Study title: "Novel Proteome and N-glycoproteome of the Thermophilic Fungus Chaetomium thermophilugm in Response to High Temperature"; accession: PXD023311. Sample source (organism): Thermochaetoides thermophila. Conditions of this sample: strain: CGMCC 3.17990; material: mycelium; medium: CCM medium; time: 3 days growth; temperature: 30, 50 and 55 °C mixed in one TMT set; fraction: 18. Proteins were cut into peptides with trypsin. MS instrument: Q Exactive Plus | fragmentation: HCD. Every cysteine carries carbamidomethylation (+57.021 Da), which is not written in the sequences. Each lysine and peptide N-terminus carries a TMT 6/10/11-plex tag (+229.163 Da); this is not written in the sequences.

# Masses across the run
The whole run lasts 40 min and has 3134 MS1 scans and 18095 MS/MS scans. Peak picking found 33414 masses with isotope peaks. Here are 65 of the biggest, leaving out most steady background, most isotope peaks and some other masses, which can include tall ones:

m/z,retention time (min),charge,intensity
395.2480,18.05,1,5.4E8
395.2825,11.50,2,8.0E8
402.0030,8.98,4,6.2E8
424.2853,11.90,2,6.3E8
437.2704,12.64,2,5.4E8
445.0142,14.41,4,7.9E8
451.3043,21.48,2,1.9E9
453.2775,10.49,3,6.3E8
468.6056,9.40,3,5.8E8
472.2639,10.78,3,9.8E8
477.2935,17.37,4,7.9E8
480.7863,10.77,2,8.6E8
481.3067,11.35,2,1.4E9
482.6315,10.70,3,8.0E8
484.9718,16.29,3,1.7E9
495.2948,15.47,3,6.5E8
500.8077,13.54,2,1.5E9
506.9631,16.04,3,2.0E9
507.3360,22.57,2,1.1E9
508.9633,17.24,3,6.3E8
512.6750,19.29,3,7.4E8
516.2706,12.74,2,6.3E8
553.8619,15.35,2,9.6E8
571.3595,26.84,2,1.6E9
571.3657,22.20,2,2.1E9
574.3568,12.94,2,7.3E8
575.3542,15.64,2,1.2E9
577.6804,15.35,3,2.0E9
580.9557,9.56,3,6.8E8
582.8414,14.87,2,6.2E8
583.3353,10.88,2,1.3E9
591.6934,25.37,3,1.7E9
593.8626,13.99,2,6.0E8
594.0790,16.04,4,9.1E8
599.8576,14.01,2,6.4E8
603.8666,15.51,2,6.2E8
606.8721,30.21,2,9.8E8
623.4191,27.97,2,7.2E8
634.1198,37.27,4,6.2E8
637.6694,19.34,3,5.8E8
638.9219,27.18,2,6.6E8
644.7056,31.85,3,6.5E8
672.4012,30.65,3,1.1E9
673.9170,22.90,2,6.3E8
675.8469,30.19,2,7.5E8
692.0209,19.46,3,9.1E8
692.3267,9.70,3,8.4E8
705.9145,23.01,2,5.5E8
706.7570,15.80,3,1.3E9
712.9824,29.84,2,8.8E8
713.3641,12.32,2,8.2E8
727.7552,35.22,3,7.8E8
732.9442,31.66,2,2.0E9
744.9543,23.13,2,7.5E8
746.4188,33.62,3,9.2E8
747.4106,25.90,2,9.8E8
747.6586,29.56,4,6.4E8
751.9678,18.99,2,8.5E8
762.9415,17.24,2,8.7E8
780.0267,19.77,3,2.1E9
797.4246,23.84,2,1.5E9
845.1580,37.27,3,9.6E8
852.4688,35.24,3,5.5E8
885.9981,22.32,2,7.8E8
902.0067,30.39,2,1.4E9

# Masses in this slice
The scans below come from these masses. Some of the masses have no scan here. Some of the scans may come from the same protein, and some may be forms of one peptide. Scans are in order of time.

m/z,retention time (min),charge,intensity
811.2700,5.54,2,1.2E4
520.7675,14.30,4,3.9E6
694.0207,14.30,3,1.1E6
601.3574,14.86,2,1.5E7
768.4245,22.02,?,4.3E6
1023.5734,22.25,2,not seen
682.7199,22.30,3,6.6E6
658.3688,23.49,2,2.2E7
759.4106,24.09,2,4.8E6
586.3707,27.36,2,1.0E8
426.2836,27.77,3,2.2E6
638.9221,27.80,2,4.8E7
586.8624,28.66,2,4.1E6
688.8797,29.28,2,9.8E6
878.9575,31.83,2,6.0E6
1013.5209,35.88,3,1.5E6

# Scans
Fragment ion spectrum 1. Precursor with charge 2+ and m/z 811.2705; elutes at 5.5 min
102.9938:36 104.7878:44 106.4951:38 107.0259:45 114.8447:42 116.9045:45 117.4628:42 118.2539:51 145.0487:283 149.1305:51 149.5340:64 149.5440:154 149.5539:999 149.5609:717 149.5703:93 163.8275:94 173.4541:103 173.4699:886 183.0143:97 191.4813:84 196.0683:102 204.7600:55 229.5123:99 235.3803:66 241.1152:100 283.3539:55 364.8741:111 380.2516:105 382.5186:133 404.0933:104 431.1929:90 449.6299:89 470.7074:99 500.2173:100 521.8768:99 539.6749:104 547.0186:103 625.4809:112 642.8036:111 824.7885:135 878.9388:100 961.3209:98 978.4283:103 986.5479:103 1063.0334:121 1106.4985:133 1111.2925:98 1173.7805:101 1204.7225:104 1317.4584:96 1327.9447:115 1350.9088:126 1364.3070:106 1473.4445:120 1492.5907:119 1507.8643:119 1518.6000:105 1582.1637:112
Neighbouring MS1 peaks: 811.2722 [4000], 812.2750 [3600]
Fragment ions: none made
Suggested sequence: no peptide assigned

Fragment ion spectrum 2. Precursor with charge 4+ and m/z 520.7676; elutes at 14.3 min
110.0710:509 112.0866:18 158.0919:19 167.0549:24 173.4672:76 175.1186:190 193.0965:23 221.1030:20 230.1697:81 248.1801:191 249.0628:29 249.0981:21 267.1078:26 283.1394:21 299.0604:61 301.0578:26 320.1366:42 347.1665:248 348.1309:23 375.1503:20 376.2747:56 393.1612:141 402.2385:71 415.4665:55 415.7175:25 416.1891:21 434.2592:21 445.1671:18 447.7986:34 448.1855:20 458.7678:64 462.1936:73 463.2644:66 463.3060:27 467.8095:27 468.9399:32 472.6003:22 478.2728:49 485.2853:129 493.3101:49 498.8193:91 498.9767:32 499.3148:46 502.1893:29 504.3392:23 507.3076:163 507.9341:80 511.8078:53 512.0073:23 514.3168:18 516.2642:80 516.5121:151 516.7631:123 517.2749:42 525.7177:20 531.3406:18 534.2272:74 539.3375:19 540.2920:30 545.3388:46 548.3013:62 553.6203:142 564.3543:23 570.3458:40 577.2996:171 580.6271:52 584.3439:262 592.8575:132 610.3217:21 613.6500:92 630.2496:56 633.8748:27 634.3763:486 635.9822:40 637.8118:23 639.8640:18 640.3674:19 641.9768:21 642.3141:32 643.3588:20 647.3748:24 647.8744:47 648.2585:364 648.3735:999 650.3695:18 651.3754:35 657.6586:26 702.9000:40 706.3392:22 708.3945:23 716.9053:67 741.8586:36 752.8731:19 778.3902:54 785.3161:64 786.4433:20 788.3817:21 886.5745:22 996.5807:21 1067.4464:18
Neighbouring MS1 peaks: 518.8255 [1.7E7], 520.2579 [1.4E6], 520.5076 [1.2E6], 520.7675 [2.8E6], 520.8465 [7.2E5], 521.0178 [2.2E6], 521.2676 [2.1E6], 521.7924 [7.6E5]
Fragment ions:
ion	m/z
y1 +R	175.1186
y3 +GD	347.1665
y4 +N[Deamidated]	462.1936
y6 +EG	648.2585
y7 +H	785.3161
y7++	393.1612
y10 +PGQ	1067.4464
y10++	534.2272
b2 +GF	434.2592
b3 +N	548.3013
b4 +V	647.3748
b5++ +R	402.2385
b7++ +PL	507.3076
b9++ +PG	584.3439
b10++ +Q	648.3735
b11++ +H	716.9053
b11+++	478.2728
b13+++ +EG	540.2920
b16+++ +N[Deamidated]GD	635.9822
y1-NH3	158.0919
y4-NH3	445.1671
y5-NH3	502.1893
y6-H2O	630.2496
y8-H2O++	448.1855
y10-NH3++	525.7177
b5-NH3	786.4433
b7-NH3	996.5807
b10-NH3++	639.8640
b11-NH3++	708.3945
precursor-H2O++++	516.2642
precursor-NH3++++	516.5121
HE-H2O internal	249.0981
HE internal	267.1078
PGQ internal	283.1394
immonium H	110.0710
immonium R-NH3	112.0866
whole tag	230.1697
precursor-NH3++++ isotope	516.7631
b10-NH3++ isotope	640.3674
Suggested sequence: GFNVRPLPGQHEGN[Deamidated]GDR
ID confidence: high
Protein: LAA1-like C-terminal TPR repeats domain-containing protein (CTHT_0027080, G0S6W2, Chaetomium thermophilum)

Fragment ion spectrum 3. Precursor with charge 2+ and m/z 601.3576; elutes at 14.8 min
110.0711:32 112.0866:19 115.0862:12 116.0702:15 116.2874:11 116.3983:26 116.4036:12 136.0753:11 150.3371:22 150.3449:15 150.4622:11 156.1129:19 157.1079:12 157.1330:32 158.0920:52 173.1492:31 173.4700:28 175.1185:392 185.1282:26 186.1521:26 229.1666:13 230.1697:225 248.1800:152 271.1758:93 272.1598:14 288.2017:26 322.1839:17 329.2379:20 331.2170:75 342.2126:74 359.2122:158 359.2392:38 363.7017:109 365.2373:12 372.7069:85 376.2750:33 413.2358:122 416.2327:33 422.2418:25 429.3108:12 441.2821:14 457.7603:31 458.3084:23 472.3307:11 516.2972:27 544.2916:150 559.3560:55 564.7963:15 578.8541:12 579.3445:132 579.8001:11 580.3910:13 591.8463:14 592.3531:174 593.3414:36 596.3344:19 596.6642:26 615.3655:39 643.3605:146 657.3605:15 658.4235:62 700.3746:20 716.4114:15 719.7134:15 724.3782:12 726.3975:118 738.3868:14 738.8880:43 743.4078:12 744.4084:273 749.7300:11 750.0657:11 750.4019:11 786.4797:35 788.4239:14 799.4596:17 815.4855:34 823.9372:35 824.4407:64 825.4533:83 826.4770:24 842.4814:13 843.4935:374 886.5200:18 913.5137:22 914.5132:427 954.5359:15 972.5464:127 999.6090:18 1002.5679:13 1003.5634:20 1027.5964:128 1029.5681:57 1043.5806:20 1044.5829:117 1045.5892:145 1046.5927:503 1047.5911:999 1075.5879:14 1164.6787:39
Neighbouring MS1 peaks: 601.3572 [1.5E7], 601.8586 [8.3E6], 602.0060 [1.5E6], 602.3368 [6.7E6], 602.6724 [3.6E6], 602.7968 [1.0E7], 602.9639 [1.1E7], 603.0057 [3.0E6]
Fragment ions:
ion	m/z
y1 +R	175.1185
y2 +I	288.2017
y3 +A	359.2392
y4 +V	458.3084
y5 +T	559.3560
y6 +V	658.4235
y7 +Q	786.4797
b1 +E	359.2122
b2 +G	416.2327
b3 +Q	544.2916
b4 +V	643.3605
b5 +T	744.4084
b7 +VA	914.5132
b8 +I	1027.5964
y1-H2O	157.1079
y1-NH3	158.0920
y2-NH3	271.1758
y3-NH3	342.2126
y4-NH3	441.2821
y8-NH3	826.4770
b5-H2O	726.3975
a1	331.2170
a3	516.2972
a4	615.3655
a5	716.4114
a7	886.5200
precursor-H2O++	592.3531
AI-CO internal	157.1330
AI internal	185.1282
TVA internal	272.1598
immonium R-NH3	112.0866
whole tag	230.1697
Suggested sequence: EGQVTVAIR
ID confidence: high
Protein: L-arabinitol 4-dehydrogenase (CTHT_0058340, G0SCT3, Chaetomium thermophilum)

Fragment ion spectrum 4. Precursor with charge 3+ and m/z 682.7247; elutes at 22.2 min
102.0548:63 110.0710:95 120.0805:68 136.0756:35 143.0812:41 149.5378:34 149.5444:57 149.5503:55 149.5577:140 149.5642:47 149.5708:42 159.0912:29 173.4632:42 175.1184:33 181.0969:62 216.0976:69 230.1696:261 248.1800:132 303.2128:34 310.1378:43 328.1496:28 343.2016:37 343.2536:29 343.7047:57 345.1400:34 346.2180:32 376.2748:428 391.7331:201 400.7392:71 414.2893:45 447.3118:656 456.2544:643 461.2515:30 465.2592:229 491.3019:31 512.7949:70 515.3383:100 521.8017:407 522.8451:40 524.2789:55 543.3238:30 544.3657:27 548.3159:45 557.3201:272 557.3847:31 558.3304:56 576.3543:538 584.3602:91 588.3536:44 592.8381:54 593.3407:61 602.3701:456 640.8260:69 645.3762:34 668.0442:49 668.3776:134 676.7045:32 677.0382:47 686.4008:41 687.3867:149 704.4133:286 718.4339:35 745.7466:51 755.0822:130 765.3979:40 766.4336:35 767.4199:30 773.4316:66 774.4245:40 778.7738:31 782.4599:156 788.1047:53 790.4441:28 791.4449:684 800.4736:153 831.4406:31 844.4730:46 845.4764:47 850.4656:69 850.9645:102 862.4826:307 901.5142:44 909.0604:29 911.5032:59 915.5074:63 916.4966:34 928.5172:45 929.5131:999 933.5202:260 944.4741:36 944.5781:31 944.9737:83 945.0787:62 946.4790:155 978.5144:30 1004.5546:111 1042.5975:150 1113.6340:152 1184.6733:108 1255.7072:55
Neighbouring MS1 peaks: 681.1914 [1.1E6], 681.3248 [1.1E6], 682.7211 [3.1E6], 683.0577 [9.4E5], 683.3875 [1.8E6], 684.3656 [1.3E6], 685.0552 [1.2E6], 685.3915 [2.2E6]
Fragment ions:
ion	m/z
y1 +K	376.2748
y2 +A	447.3118
y3 +E	576.3543
y4 +Q	704.4133
y5 +S	791.4449
y6 +A	862.4826
y7 +A	933.5202
y8 +A	1004.5546
b1 +L	343.2536
b2 +A	414.2893
b3 +T	515.3383
b4 +S	602.3701
b6 +PT	800.4736
b7 +E	929.5131
b8 +L	1042.5975
b9 +A	1113.6340
b10 +A	1184.6733
b11 +A	1255.7072
y4-H2O	686.4008
y4-NH3	687.3867
y4-H2O++	343.7047
y5-H2O	773.4316
y5-NH3	774.4245
y6-H2O	844.4730
y7-H2O	915.5074
y7-NH3	916.4966
b4-H2O	584.3602
b6-H2O	782.4599
b7-H2O	911.5032
a7	901.5142
precursor-NH3+++	677.0382
AA internal	143.0812
SQ internal	216.0976
PTE-H2O internal	310.1378
PTE internal	328.1496
SQE internal	345.1400
immonium E	102.0548
whole tag	230.1696
y6-H2O isotope	845.4764
Suggested sequence: LATSPTELAAASQEAK
ID confidence: fairly high
Protein: Uncharacterized protein (CTHT_0059380, G0SER0, Chaetomium thermophilum)

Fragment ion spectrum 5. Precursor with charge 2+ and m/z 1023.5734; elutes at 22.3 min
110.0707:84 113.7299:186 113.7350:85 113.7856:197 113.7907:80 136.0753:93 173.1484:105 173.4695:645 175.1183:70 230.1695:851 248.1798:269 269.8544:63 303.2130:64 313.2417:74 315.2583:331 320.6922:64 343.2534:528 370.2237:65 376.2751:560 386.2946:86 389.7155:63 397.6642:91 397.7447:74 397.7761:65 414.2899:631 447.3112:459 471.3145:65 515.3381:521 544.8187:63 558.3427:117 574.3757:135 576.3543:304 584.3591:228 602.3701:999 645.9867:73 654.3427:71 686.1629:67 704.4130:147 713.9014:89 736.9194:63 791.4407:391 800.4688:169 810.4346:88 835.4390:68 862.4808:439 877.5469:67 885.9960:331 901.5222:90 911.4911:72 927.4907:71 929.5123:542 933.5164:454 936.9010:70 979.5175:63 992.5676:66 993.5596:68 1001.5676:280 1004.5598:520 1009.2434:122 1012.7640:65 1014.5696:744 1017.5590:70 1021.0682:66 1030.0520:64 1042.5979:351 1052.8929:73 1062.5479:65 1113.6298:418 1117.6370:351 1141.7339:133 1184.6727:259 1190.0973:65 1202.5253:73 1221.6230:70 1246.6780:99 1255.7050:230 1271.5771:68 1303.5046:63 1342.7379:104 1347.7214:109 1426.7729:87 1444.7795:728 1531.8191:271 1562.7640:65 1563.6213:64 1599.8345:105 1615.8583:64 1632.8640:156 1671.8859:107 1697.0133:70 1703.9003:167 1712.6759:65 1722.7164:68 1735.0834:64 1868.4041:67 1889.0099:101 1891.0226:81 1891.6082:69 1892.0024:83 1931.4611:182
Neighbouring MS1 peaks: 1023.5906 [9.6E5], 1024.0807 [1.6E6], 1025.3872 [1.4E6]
Same neutral mass as scan 4, in a different charge state and at about the same time. Shared peaks include scan 4's y1, y2, y3, y4, y5, y6, y7 and y8.
Fragment ions:
ion	m/z
y1 +K	376.2751
y2 +A	447.3112
y3 +E	576.3543
y4 +Q	704.4130
y5 +S	791.4407
y6 +A	862.4808
y7 +A	933.5164
y8 +A	1004.5598
y9 +L	1117.6370
y10 +E	1246.6780
y11 +T	1347.7214
y12 +P	1444.7795
y13 +S	1531.8191
y14 +T	1632.8640
y15 +A	1703.9003
b1 +L	343.2534
b2 +A	414.2899
b3 +T	515.3381
b4 +S	602.3701
b6 +PT	800.4688
b7 +E	929.5123
b8 +L	1042.5979
b9 +A	1113.6298
b10 +A	1184.6727
b11 +A	1255.7050
b12 +S	1342.7379
b14 +QE	1599.8345
y3-H2O	558.3427
y12-H2O	1426.7729
b4-H2O	584.3591
a1	315.2583
a2	386.2946
a4	574.3757
a7	901.5222
precursor-H2O++	1014.5696
whole tag	230.1695
Suggested sequence: LATSPTELAAASQEAK
ID confidence: high
Protein: Uncharacterized protein (CTHT_0059380, G0SER0, Chaetomium thermophilum)

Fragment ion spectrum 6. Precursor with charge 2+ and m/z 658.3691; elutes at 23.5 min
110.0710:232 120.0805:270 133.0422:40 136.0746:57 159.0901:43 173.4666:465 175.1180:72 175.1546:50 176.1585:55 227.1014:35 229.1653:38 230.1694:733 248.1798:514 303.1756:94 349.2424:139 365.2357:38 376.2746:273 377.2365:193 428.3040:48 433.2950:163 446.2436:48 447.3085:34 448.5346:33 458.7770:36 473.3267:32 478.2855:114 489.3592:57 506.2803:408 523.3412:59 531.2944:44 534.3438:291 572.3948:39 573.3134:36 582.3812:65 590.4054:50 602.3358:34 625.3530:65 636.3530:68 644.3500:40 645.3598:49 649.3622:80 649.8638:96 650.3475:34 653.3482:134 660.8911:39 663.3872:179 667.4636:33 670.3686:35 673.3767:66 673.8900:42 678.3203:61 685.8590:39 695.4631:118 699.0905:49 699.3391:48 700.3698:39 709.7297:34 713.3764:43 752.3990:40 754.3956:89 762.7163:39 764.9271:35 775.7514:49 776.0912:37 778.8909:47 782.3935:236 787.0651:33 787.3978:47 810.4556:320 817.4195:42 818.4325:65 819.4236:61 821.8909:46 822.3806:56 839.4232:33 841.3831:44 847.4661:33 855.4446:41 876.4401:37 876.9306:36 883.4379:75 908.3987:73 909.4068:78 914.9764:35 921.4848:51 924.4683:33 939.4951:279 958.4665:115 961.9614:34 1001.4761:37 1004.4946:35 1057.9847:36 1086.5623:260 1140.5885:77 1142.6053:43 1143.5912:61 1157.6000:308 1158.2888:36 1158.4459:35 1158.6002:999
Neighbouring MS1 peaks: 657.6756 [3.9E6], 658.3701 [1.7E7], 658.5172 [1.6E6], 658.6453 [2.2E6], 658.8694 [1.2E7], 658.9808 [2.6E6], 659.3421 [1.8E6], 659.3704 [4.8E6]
Fragment ions:
ion	m/z
y1 +K	376.2746
y2 +G	433.2950
y3 +T	534.3438
y4 +E	663.3872
y5 +F	810.4556
y6 +E	939.4951
b1 +F	377.2365
b2 +E	506.2803
b3 +F	653.3482
b4 +E	782.3935
b5 +T	883.4379
y6-H2O	921.4848
a1	349.2424
a2	478.2855
a3	625.3530
a4	754.3956
a5	855.4446
precursor-H2O++	649.3622
immonium F	120.0805
whole tag	230.1694
precursor-H2O++ isotope	649.8638
Suggested sequence: FEFETGK
ID confidence: high
Protein: Uncharacterized protein (CTHT_0059380, G0SER0, Chaetomium thermophilum)

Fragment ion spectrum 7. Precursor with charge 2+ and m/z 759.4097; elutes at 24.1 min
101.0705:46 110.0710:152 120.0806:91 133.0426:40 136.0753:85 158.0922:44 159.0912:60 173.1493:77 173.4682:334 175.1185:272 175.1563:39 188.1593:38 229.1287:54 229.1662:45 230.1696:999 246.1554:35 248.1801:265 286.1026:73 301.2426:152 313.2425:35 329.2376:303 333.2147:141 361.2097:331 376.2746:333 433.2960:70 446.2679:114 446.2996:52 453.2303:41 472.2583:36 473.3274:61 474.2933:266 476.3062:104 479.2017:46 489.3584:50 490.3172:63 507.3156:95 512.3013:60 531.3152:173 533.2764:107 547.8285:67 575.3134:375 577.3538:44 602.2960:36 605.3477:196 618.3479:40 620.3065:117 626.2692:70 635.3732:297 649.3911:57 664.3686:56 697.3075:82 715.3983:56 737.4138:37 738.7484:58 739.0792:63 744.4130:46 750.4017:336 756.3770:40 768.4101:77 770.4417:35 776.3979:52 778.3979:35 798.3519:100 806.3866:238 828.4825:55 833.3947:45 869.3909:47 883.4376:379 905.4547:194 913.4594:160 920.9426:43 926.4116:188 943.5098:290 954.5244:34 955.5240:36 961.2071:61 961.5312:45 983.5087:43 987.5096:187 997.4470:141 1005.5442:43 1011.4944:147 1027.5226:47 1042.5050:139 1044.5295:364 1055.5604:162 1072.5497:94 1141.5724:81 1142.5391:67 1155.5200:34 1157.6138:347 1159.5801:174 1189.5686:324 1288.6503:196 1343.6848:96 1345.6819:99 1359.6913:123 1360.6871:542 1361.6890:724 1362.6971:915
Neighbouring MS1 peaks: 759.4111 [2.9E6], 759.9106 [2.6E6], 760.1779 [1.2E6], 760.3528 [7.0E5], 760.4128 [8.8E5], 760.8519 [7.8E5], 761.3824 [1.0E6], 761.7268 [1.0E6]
Fragment ions:
ion	m/z
y1 +R	175.1185
y2 +A	246.1554
y4 +SI	446.2679
y5 +E	575.3134
y9	987.5096
y10 +G	1044.5295
y11 +L	1157.6138
b1 +M	361.2097
b2 +L	474.2933
b3 +G	531.3152
b5 +PS	715.3983
b6 +L	828.4825
b7 +D	943.5098
b8 +E	1072.5497
b9 +S	1159.5801
y1-NH3	158.0922
y2-NH3	229.1287
b9-H2O	1141.5724
a1	333.2147
a2	446.2996
precursor-H2O++	750.4017
whole tag	230.1696
Suggested sequence: MLGPSLDESIAR
ID confidence: high
Protein: LAA1-like C-terminal TPR repeats domain-containing protein (CTHT_0027080, G0S6W2, Chaetomium thermophilum)

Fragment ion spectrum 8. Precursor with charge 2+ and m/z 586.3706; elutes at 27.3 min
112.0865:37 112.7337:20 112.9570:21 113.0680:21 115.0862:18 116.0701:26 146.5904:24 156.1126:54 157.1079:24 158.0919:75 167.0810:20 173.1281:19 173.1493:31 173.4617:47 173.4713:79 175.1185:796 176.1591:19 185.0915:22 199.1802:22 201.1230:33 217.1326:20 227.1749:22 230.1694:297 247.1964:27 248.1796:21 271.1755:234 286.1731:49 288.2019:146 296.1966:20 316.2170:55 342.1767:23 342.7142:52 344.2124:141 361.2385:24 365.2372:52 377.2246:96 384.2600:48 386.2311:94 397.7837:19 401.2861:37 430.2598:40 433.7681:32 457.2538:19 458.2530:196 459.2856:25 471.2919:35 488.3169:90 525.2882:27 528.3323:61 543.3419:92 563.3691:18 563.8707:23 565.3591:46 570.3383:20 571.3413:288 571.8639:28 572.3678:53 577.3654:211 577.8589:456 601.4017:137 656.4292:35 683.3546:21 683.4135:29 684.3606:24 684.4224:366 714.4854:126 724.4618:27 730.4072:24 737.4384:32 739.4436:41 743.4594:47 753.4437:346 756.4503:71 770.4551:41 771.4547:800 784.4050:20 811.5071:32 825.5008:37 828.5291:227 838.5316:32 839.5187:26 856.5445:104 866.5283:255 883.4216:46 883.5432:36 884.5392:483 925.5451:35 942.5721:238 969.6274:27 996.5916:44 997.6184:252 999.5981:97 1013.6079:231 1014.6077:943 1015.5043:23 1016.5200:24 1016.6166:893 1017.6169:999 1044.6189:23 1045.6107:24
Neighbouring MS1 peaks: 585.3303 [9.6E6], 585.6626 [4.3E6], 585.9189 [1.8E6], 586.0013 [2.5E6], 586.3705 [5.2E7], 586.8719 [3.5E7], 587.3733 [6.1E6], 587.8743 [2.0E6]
Fragment ions:
ion	m/z
y1 +R	175.1185
y2 +I	288.2019
y3 +I	401.2861
y4 +S	488.3169
y5 +L	601.4017
y6 +L	714.4854
y7 +N	828.5291
b1 +N	344.2124
b2 +N	458.2530
b3 +L	571.3413
b4 +L	684.4224
b5 +S	771.4547
b6 +I	884.5392
b7 +I	997.6184
y1-H2O	157.1079
y1-NH3	158.0919
y2-NH3	271.1755
y3-NH3	384.2600
y4-NH3	471.2919
y7-NH3	811.5071
b5-H2O	753.4437
b6-H2O	866.5283
a1	316.2170
a2	430.2598
a3	543.3419
a4	656.4292
a5	743.4594
a6	856.5445
a7	969.6274
precursor-H2O++	577.3654
precursor-NH3++	577.8589
LS-CO internal	173.1281
LL-CO internal	199.1802
LS internal	201.1230
LL internal	227.1749
immonium R-NH3	112.0865
whole tag	230.1694
Suggested sequence: NNLLSIIR
ID confidence: high
Protein: Serine/threonine-protein phosphatase (CTHT_0067500, G0SGT5, Chaetomium thermophilum)

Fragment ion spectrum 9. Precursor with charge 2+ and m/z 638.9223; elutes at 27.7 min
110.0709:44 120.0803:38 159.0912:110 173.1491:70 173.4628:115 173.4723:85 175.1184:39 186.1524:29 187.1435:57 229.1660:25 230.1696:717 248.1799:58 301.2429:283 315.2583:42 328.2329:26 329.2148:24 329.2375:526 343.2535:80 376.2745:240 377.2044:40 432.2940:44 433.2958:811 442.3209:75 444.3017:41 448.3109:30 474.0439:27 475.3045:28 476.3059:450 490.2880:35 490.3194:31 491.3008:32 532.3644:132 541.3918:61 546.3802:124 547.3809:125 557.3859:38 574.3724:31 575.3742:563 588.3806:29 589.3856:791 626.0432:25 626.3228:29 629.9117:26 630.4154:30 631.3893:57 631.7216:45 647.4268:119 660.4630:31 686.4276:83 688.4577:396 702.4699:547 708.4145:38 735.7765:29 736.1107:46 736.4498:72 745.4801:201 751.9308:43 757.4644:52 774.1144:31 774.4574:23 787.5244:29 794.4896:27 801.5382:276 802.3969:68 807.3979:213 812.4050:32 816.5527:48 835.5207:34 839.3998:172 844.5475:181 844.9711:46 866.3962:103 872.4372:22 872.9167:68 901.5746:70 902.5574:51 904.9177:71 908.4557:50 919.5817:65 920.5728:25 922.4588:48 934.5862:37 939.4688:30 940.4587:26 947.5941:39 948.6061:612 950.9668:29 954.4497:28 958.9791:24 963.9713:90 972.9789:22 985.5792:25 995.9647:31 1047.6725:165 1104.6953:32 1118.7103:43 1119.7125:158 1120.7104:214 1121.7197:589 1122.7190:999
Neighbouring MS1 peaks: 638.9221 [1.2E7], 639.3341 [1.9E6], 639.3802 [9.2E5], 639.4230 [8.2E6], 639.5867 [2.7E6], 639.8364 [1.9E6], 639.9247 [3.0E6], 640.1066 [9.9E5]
Fragment ions:
ion	m/z
y1 +K	376.2745
y2 +G	433.2958
y3 +V	532.3644
y4 +G	589.3856
y5 +I	702.4699
y6 +V	801.5382
y7 +F	948.6061
b1 +V	329.2375
b2 +F	476.3059
b3 +V	575.3742
b4 +I	688.4577
b5 +G	745.4801
b6 +V	844.5475
b7 +G	901.5746
a1	301.2429
a2	448.3109
a3	547.3809
a4	660.4630
a6	816.5527
precursor-H2O++	629.9117
immonium F	120.0803
whole tag	230.1696
precursor-H2O++ isotope	630.4154
Suggested sequence: VFVIGVGK
ID confidence: high
Protein: L-arabinitol 4-dehydrogenase (CTHT_0058340, G0SCT3, Chaetomium thermophilum)
Likely also present: LVVFVNK (2+), giving b2 442.3209, y2 490.3194, b3 541.3918, y4 736.4498, b5 787.5244, y5 835.5207, y6 934.5862

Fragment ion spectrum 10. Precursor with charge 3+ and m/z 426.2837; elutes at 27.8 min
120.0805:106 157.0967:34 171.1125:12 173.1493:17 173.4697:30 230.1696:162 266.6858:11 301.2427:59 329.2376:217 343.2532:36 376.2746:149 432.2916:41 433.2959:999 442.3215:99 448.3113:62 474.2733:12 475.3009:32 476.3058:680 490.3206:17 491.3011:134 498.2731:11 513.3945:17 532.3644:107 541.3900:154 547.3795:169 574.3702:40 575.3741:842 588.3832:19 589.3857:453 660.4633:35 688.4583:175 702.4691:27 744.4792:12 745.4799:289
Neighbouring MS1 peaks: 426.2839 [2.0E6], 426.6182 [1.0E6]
The same neutral mass as scan 9, at another charge and at about the same time. The peaks in common include scan 9's b3, b4, b5, y1, y2, y3, y4 and y5.
Fragment ions:
ion	m/z
y1 +K	376.2746
y2 +G	433.2959
y3 +V	532.3644
y3++	266.6858
y4 +G	589.3857
y5 +I	702.4691
b1 +V	329.2376
b2 +F	476.3058
b3 +V	575.3741
b4 +I	688.4583
b5 +G	745.4799
a1	301.2427
a2	448.3113
a3	547.3795
a4	660.4633
GV internal	157.0967
IG internal	171.1125
immonium F	120.0805
whole tag	230.1696
Suggested sequence: VFVIGVGK
ID confidence: high
Protein: L-arabinitol 4-dehydrogenase (CTHT_0058340, G0SCT3, Chaetomium thermophilum)

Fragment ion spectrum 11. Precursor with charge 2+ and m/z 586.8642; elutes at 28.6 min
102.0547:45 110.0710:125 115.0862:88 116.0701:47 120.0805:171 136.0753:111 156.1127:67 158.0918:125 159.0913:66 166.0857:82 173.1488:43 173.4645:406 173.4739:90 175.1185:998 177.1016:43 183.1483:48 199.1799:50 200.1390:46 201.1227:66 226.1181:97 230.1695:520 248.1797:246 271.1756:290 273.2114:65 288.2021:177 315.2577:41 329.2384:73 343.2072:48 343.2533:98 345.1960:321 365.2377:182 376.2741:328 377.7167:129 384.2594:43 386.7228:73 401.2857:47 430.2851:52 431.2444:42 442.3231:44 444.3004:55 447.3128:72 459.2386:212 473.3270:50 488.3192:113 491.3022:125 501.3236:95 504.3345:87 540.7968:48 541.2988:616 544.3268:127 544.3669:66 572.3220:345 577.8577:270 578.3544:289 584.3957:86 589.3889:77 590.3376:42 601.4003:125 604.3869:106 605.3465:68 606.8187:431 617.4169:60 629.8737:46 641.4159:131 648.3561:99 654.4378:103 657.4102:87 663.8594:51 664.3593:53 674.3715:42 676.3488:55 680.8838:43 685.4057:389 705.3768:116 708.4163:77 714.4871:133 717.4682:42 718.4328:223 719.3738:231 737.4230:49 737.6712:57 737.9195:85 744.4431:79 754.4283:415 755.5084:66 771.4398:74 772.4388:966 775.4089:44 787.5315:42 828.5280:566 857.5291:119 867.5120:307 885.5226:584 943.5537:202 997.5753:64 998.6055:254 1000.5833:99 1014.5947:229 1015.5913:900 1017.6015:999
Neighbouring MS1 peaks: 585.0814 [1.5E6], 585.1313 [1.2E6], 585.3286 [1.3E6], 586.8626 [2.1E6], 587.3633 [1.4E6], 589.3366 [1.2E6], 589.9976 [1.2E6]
Against scan 8, the neutral mass is about 0.99 Da heavier. Recurring here: scan 8's y1, y2, y3, y4, y5, y6 and y7. Shifted by that mass: that scan's b1 to 345.1960, b2 to 459.2386, b3 to 572.3220, b4 to 685.4057, b5 to 772.4388.
Fragment ions:
ion	m/z
y1 +R	175.1185
y2 +I	288.2021
y3 +I	401.2857
y4 +S	488.3192
y5 +L	601.4003
y6 +L	714.4871
y7 +N	828.5280
b1 +N[Deamidated]	345.1960
b2 +N	459.2386
b3 +L	572.3220
b4 +L	685.4057
b5 +S	772.4388
b6 +I	885.5226
b7 +I	998.6055
y1-NH3	158.0918
y2-NH3	271.1756
y3-NH3	384.2594
b5-H2O	754.4283
b6-H2O	867.5120
a2	431.2444
a3	544.3268
a4	657.4102
a5	744.4431
a6	857.5291
precursor-H2O++	577.8577
precursor-NH3++	578.3544
LS internal	201.1227
whole tag	230.1695
Suggested sequence: N[Deamidated]NLLSIIR
ID confidence: high
Protein: Serine/threonine-protein phosphatase (CTHT_0067500, G0SGT5, Chaetomium thermophilum)

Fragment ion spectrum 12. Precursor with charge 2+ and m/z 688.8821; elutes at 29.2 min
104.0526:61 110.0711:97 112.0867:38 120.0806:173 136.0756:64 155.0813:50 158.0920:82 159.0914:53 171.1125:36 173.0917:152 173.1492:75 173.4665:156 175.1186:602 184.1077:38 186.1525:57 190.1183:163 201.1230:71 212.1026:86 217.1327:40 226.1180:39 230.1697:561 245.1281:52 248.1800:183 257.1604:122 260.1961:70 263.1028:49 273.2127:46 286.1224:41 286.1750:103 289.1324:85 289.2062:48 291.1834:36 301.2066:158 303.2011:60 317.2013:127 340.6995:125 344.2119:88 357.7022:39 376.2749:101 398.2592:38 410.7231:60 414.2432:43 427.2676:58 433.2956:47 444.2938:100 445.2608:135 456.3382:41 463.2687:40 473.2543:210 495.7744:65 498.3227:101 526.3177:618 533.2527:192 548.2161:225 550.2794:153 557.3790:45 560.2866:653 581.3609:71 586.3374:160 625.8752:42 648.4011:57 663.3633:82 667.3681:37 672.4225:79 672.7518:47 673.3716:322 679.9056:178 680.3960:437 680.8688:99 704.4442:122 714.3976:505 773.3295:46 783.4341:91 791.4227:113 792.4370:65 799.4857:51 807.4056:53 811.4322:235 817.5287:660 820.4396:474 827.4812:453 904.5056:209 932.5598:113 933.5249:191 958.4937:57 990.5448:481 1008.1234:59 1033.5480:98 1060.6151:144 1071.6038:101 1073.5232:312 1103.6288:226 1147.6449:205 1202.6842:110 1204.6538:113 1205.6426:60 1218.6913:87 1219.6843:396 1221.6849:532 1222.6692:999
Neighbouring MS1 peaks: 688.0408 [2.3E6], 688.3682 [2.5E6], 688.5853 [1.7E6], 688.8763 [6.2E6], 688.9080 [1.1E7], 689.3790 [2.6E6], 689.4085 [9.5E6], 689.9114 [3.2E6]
Fragment ions:
ion	m/z
y1 +R	175.1186
y4 +PFM	550.2794
y5 +L	663.3633
y6 +Q	791.4227
y7 +I	904.5056
y8 +E	1033.5480
b1 +N	344.2119
b2 +E	473.2543
b3 +I	586.3374
b4 +Q	714.3976
b5 +L	827.4812
b7 +PF	1071.6038
y1-NH3	158.0920
y2-NH3	289.1324
y4-NH3	533.2527
a2	445.2608
a5	799.4857
immonium M	104.0526
immonium R-NH3	112.0867
immonium F	120.0806
whole tag	230.1697
Suggested sequence: NEIQLPFMR
ID confidence: high
Protein: L-arabinitol 4-dehydrogenase (CTHT_0058340, G0SCT3, Chaetomium thermophilum)
Likely also present: SQDIFIGLVR (2+), giving y4 444.2938, y5 557.3790, b3 560.2866, b4 673.3716, y6 704.4442, y7 817.5287, b5 820.4396, y8 932.5598, b6 933.5249, b7 990.5448, y9 1060.6151, b8 1103.6288

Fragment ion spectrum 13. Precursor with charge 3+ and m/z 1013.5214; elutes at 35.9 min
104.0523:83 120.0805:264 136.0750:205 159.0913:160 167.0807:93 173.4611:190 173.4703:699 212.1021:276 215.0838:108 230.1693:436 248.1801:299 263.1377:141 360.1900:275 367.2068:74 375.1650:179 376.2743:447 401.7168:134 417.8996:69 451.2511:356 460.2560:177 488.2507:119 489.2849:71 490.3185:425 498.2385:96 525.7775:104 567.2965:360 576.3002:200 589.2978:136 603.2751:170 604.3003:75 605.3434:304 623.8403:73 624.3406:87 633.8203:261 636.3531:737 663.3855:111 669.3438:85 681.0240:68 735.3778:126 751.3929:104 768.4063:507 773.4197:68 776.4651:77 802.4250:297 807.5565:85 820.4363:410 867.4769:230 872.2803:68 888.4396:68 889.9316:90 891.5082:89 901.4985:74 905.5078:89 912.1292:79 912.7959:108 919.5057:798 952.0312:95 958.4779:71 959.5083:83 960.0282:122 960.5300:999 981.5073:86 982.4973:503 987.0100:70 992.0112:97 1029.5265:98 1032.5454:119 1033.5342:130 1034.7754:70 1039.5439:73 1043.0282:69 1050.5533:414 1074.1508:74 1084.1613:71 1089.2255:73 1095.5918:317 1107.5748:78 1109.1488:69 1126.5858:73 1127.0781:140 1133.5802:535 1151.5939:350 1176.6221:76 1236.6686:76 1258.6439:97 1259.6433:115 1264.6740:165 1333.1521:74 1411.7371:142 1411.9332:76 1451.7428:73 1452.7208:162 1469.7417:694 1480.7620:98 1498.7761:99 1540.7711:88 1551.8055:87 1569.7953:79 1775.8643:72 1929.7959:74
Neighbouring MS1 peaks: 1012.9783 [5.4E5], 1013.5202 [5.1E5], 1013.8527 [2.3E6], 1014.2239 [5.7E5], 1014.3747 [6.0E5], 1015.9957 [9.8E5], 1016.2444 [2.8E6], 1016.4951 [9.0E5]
Fragment ions:
ion	m/z
y1 +K	376.2743
y2 +N	490.3185
y3 +N[Deamidated]	605.3434
y4 +Y	768.4063
y5 +V	867.4769
y6 +D	982.4973
y7 +L	1095.5918
y8 +Y	1258.6439
y10 +PN	1469.7417
y10++	735.3778
y11 +A	1540.7711
b3 +TTG	489.2849
b4 +F	636.3531
b6 +PS	820.4363
b7 +V	919.5057
b8 +M	1050.5533
b9 +T	1151.5939
b10 +I	1264.6740
b11 +F	1411.7371
b12 +S	1498.7761
b13 +A	1569.7953
y10-H2O	1451.7428
y10-NH3	1452.7208
b6-H2O	802.4250
b7-H2O	901.4985
b8-H2O	1032.5454
b9-H2O	1133.5802
b12-H2O	1480.7620
b13-H2O	1551.8055
a7	891.5082
PN internal	212.1021
VY internal	263.1377
PNY internal	375.1650
PNYL internal	488.2507
PNYLD internal	603.2751
immonium M	104.0523
immonium F	120.0805
immonium Y	136.0750
whole tag	230.1693
y8 isotope	1259.6433
Suggested sequence: TTGFPSVMTIFSAPNYLDVYN[Deamidated]NK
ID confidence: high
Protein: Serine/threonine-protein phosphatase (CTHT_0067500, G0SGT5, Chaetomium thermophilum)

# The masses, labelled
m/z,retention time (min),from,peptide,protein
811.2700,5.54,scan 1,not assigned,-
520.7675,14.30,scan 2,GFNVRPLPGQHEGN[Deamidated]GDR,LAA1-like C-terminal TPR repeats domain-containing protein (G0S6W2)
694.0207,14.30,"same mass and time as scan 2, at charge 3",GFNVRPLPGQHEGN[Deamidated]GDR,LAA1-like C-terminal TPR repeats domain-containing protein (G0S6W2)
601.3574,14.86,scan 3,EGQVTVAIR,L-arabinitol 4-dehydrogenase (G0SCT3)
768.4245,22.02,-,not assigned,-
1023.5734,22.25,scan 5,LATSPTELAAASQEAK,Uncharacterized protein (G0SER0)
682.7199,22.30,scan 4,LATSPTELAAASQEAK,Uncharacterized protein (G0SER0)
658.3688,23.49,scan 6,FEFETGK,Uncharacterized protein (G0SER0)
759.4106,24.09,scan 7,MLGPSLDESIAR,LAA1-like C-terminal TPR repeats domain-containing protein (G0S6W2)
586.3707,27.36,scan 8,NNLLSIIR,Serine/threonine-protein phosphatase (G0SGT5)
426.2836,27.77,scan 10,VFVIGVGK,L-arabinitol 4-dehydrogenase (G0SCT3)
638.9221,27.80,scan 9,VFVIGVGK,L-arabinitol 4-dehydrogenase (G0SCT3)
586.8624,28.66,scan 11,N[Deamidated]NLLSIIR,Serine/threonine-protein phosphatase (G0SGT5)
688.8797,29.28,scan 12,NEIQLPFMR,L-arabinitol 4-dehydrogenase (G0SCT3)
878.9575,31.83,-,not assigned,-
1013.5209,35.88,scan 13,TTGFPSVMTIFSAPNYLDVYN[Deamidated]NK,Serine/threonine-protein phosphatase (G0SGT5)

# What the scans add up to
- Scans 2 and 7: 2 peptides of LAA1-like C-terminal TPR repeats domain-containing protein (CTHT_0027080, G0S6W2, Chaetomium thermophilum). These scans cover residues 198-209 and 805-821 of its 2077 residues.
- Scans 3, 9, 10 and 12: 3 peptides of L-arabinitol 4-dehydrogenase (CTHT_0058340, G0SCT3, Chaetomium thermophilum). These scans cover residues 56-64 and 297-313 of its 381 residues.
- Scans 4, 5 and 6: 2 peptides of Uncharacterized protein (CTHT_0059380, G0SER0, Chaetomium thermophilum). These scans cover residues 35-41 and 252-267 of its 362 residues.
- Scans 8, 11 and 13: 2 peptides of Serine/threonine-protein phosphatase (CTHT_0067500, G0SGT5, Chaetomium thermophilum). These scans cover residues 313-320 and 337-359 of its 562 residues.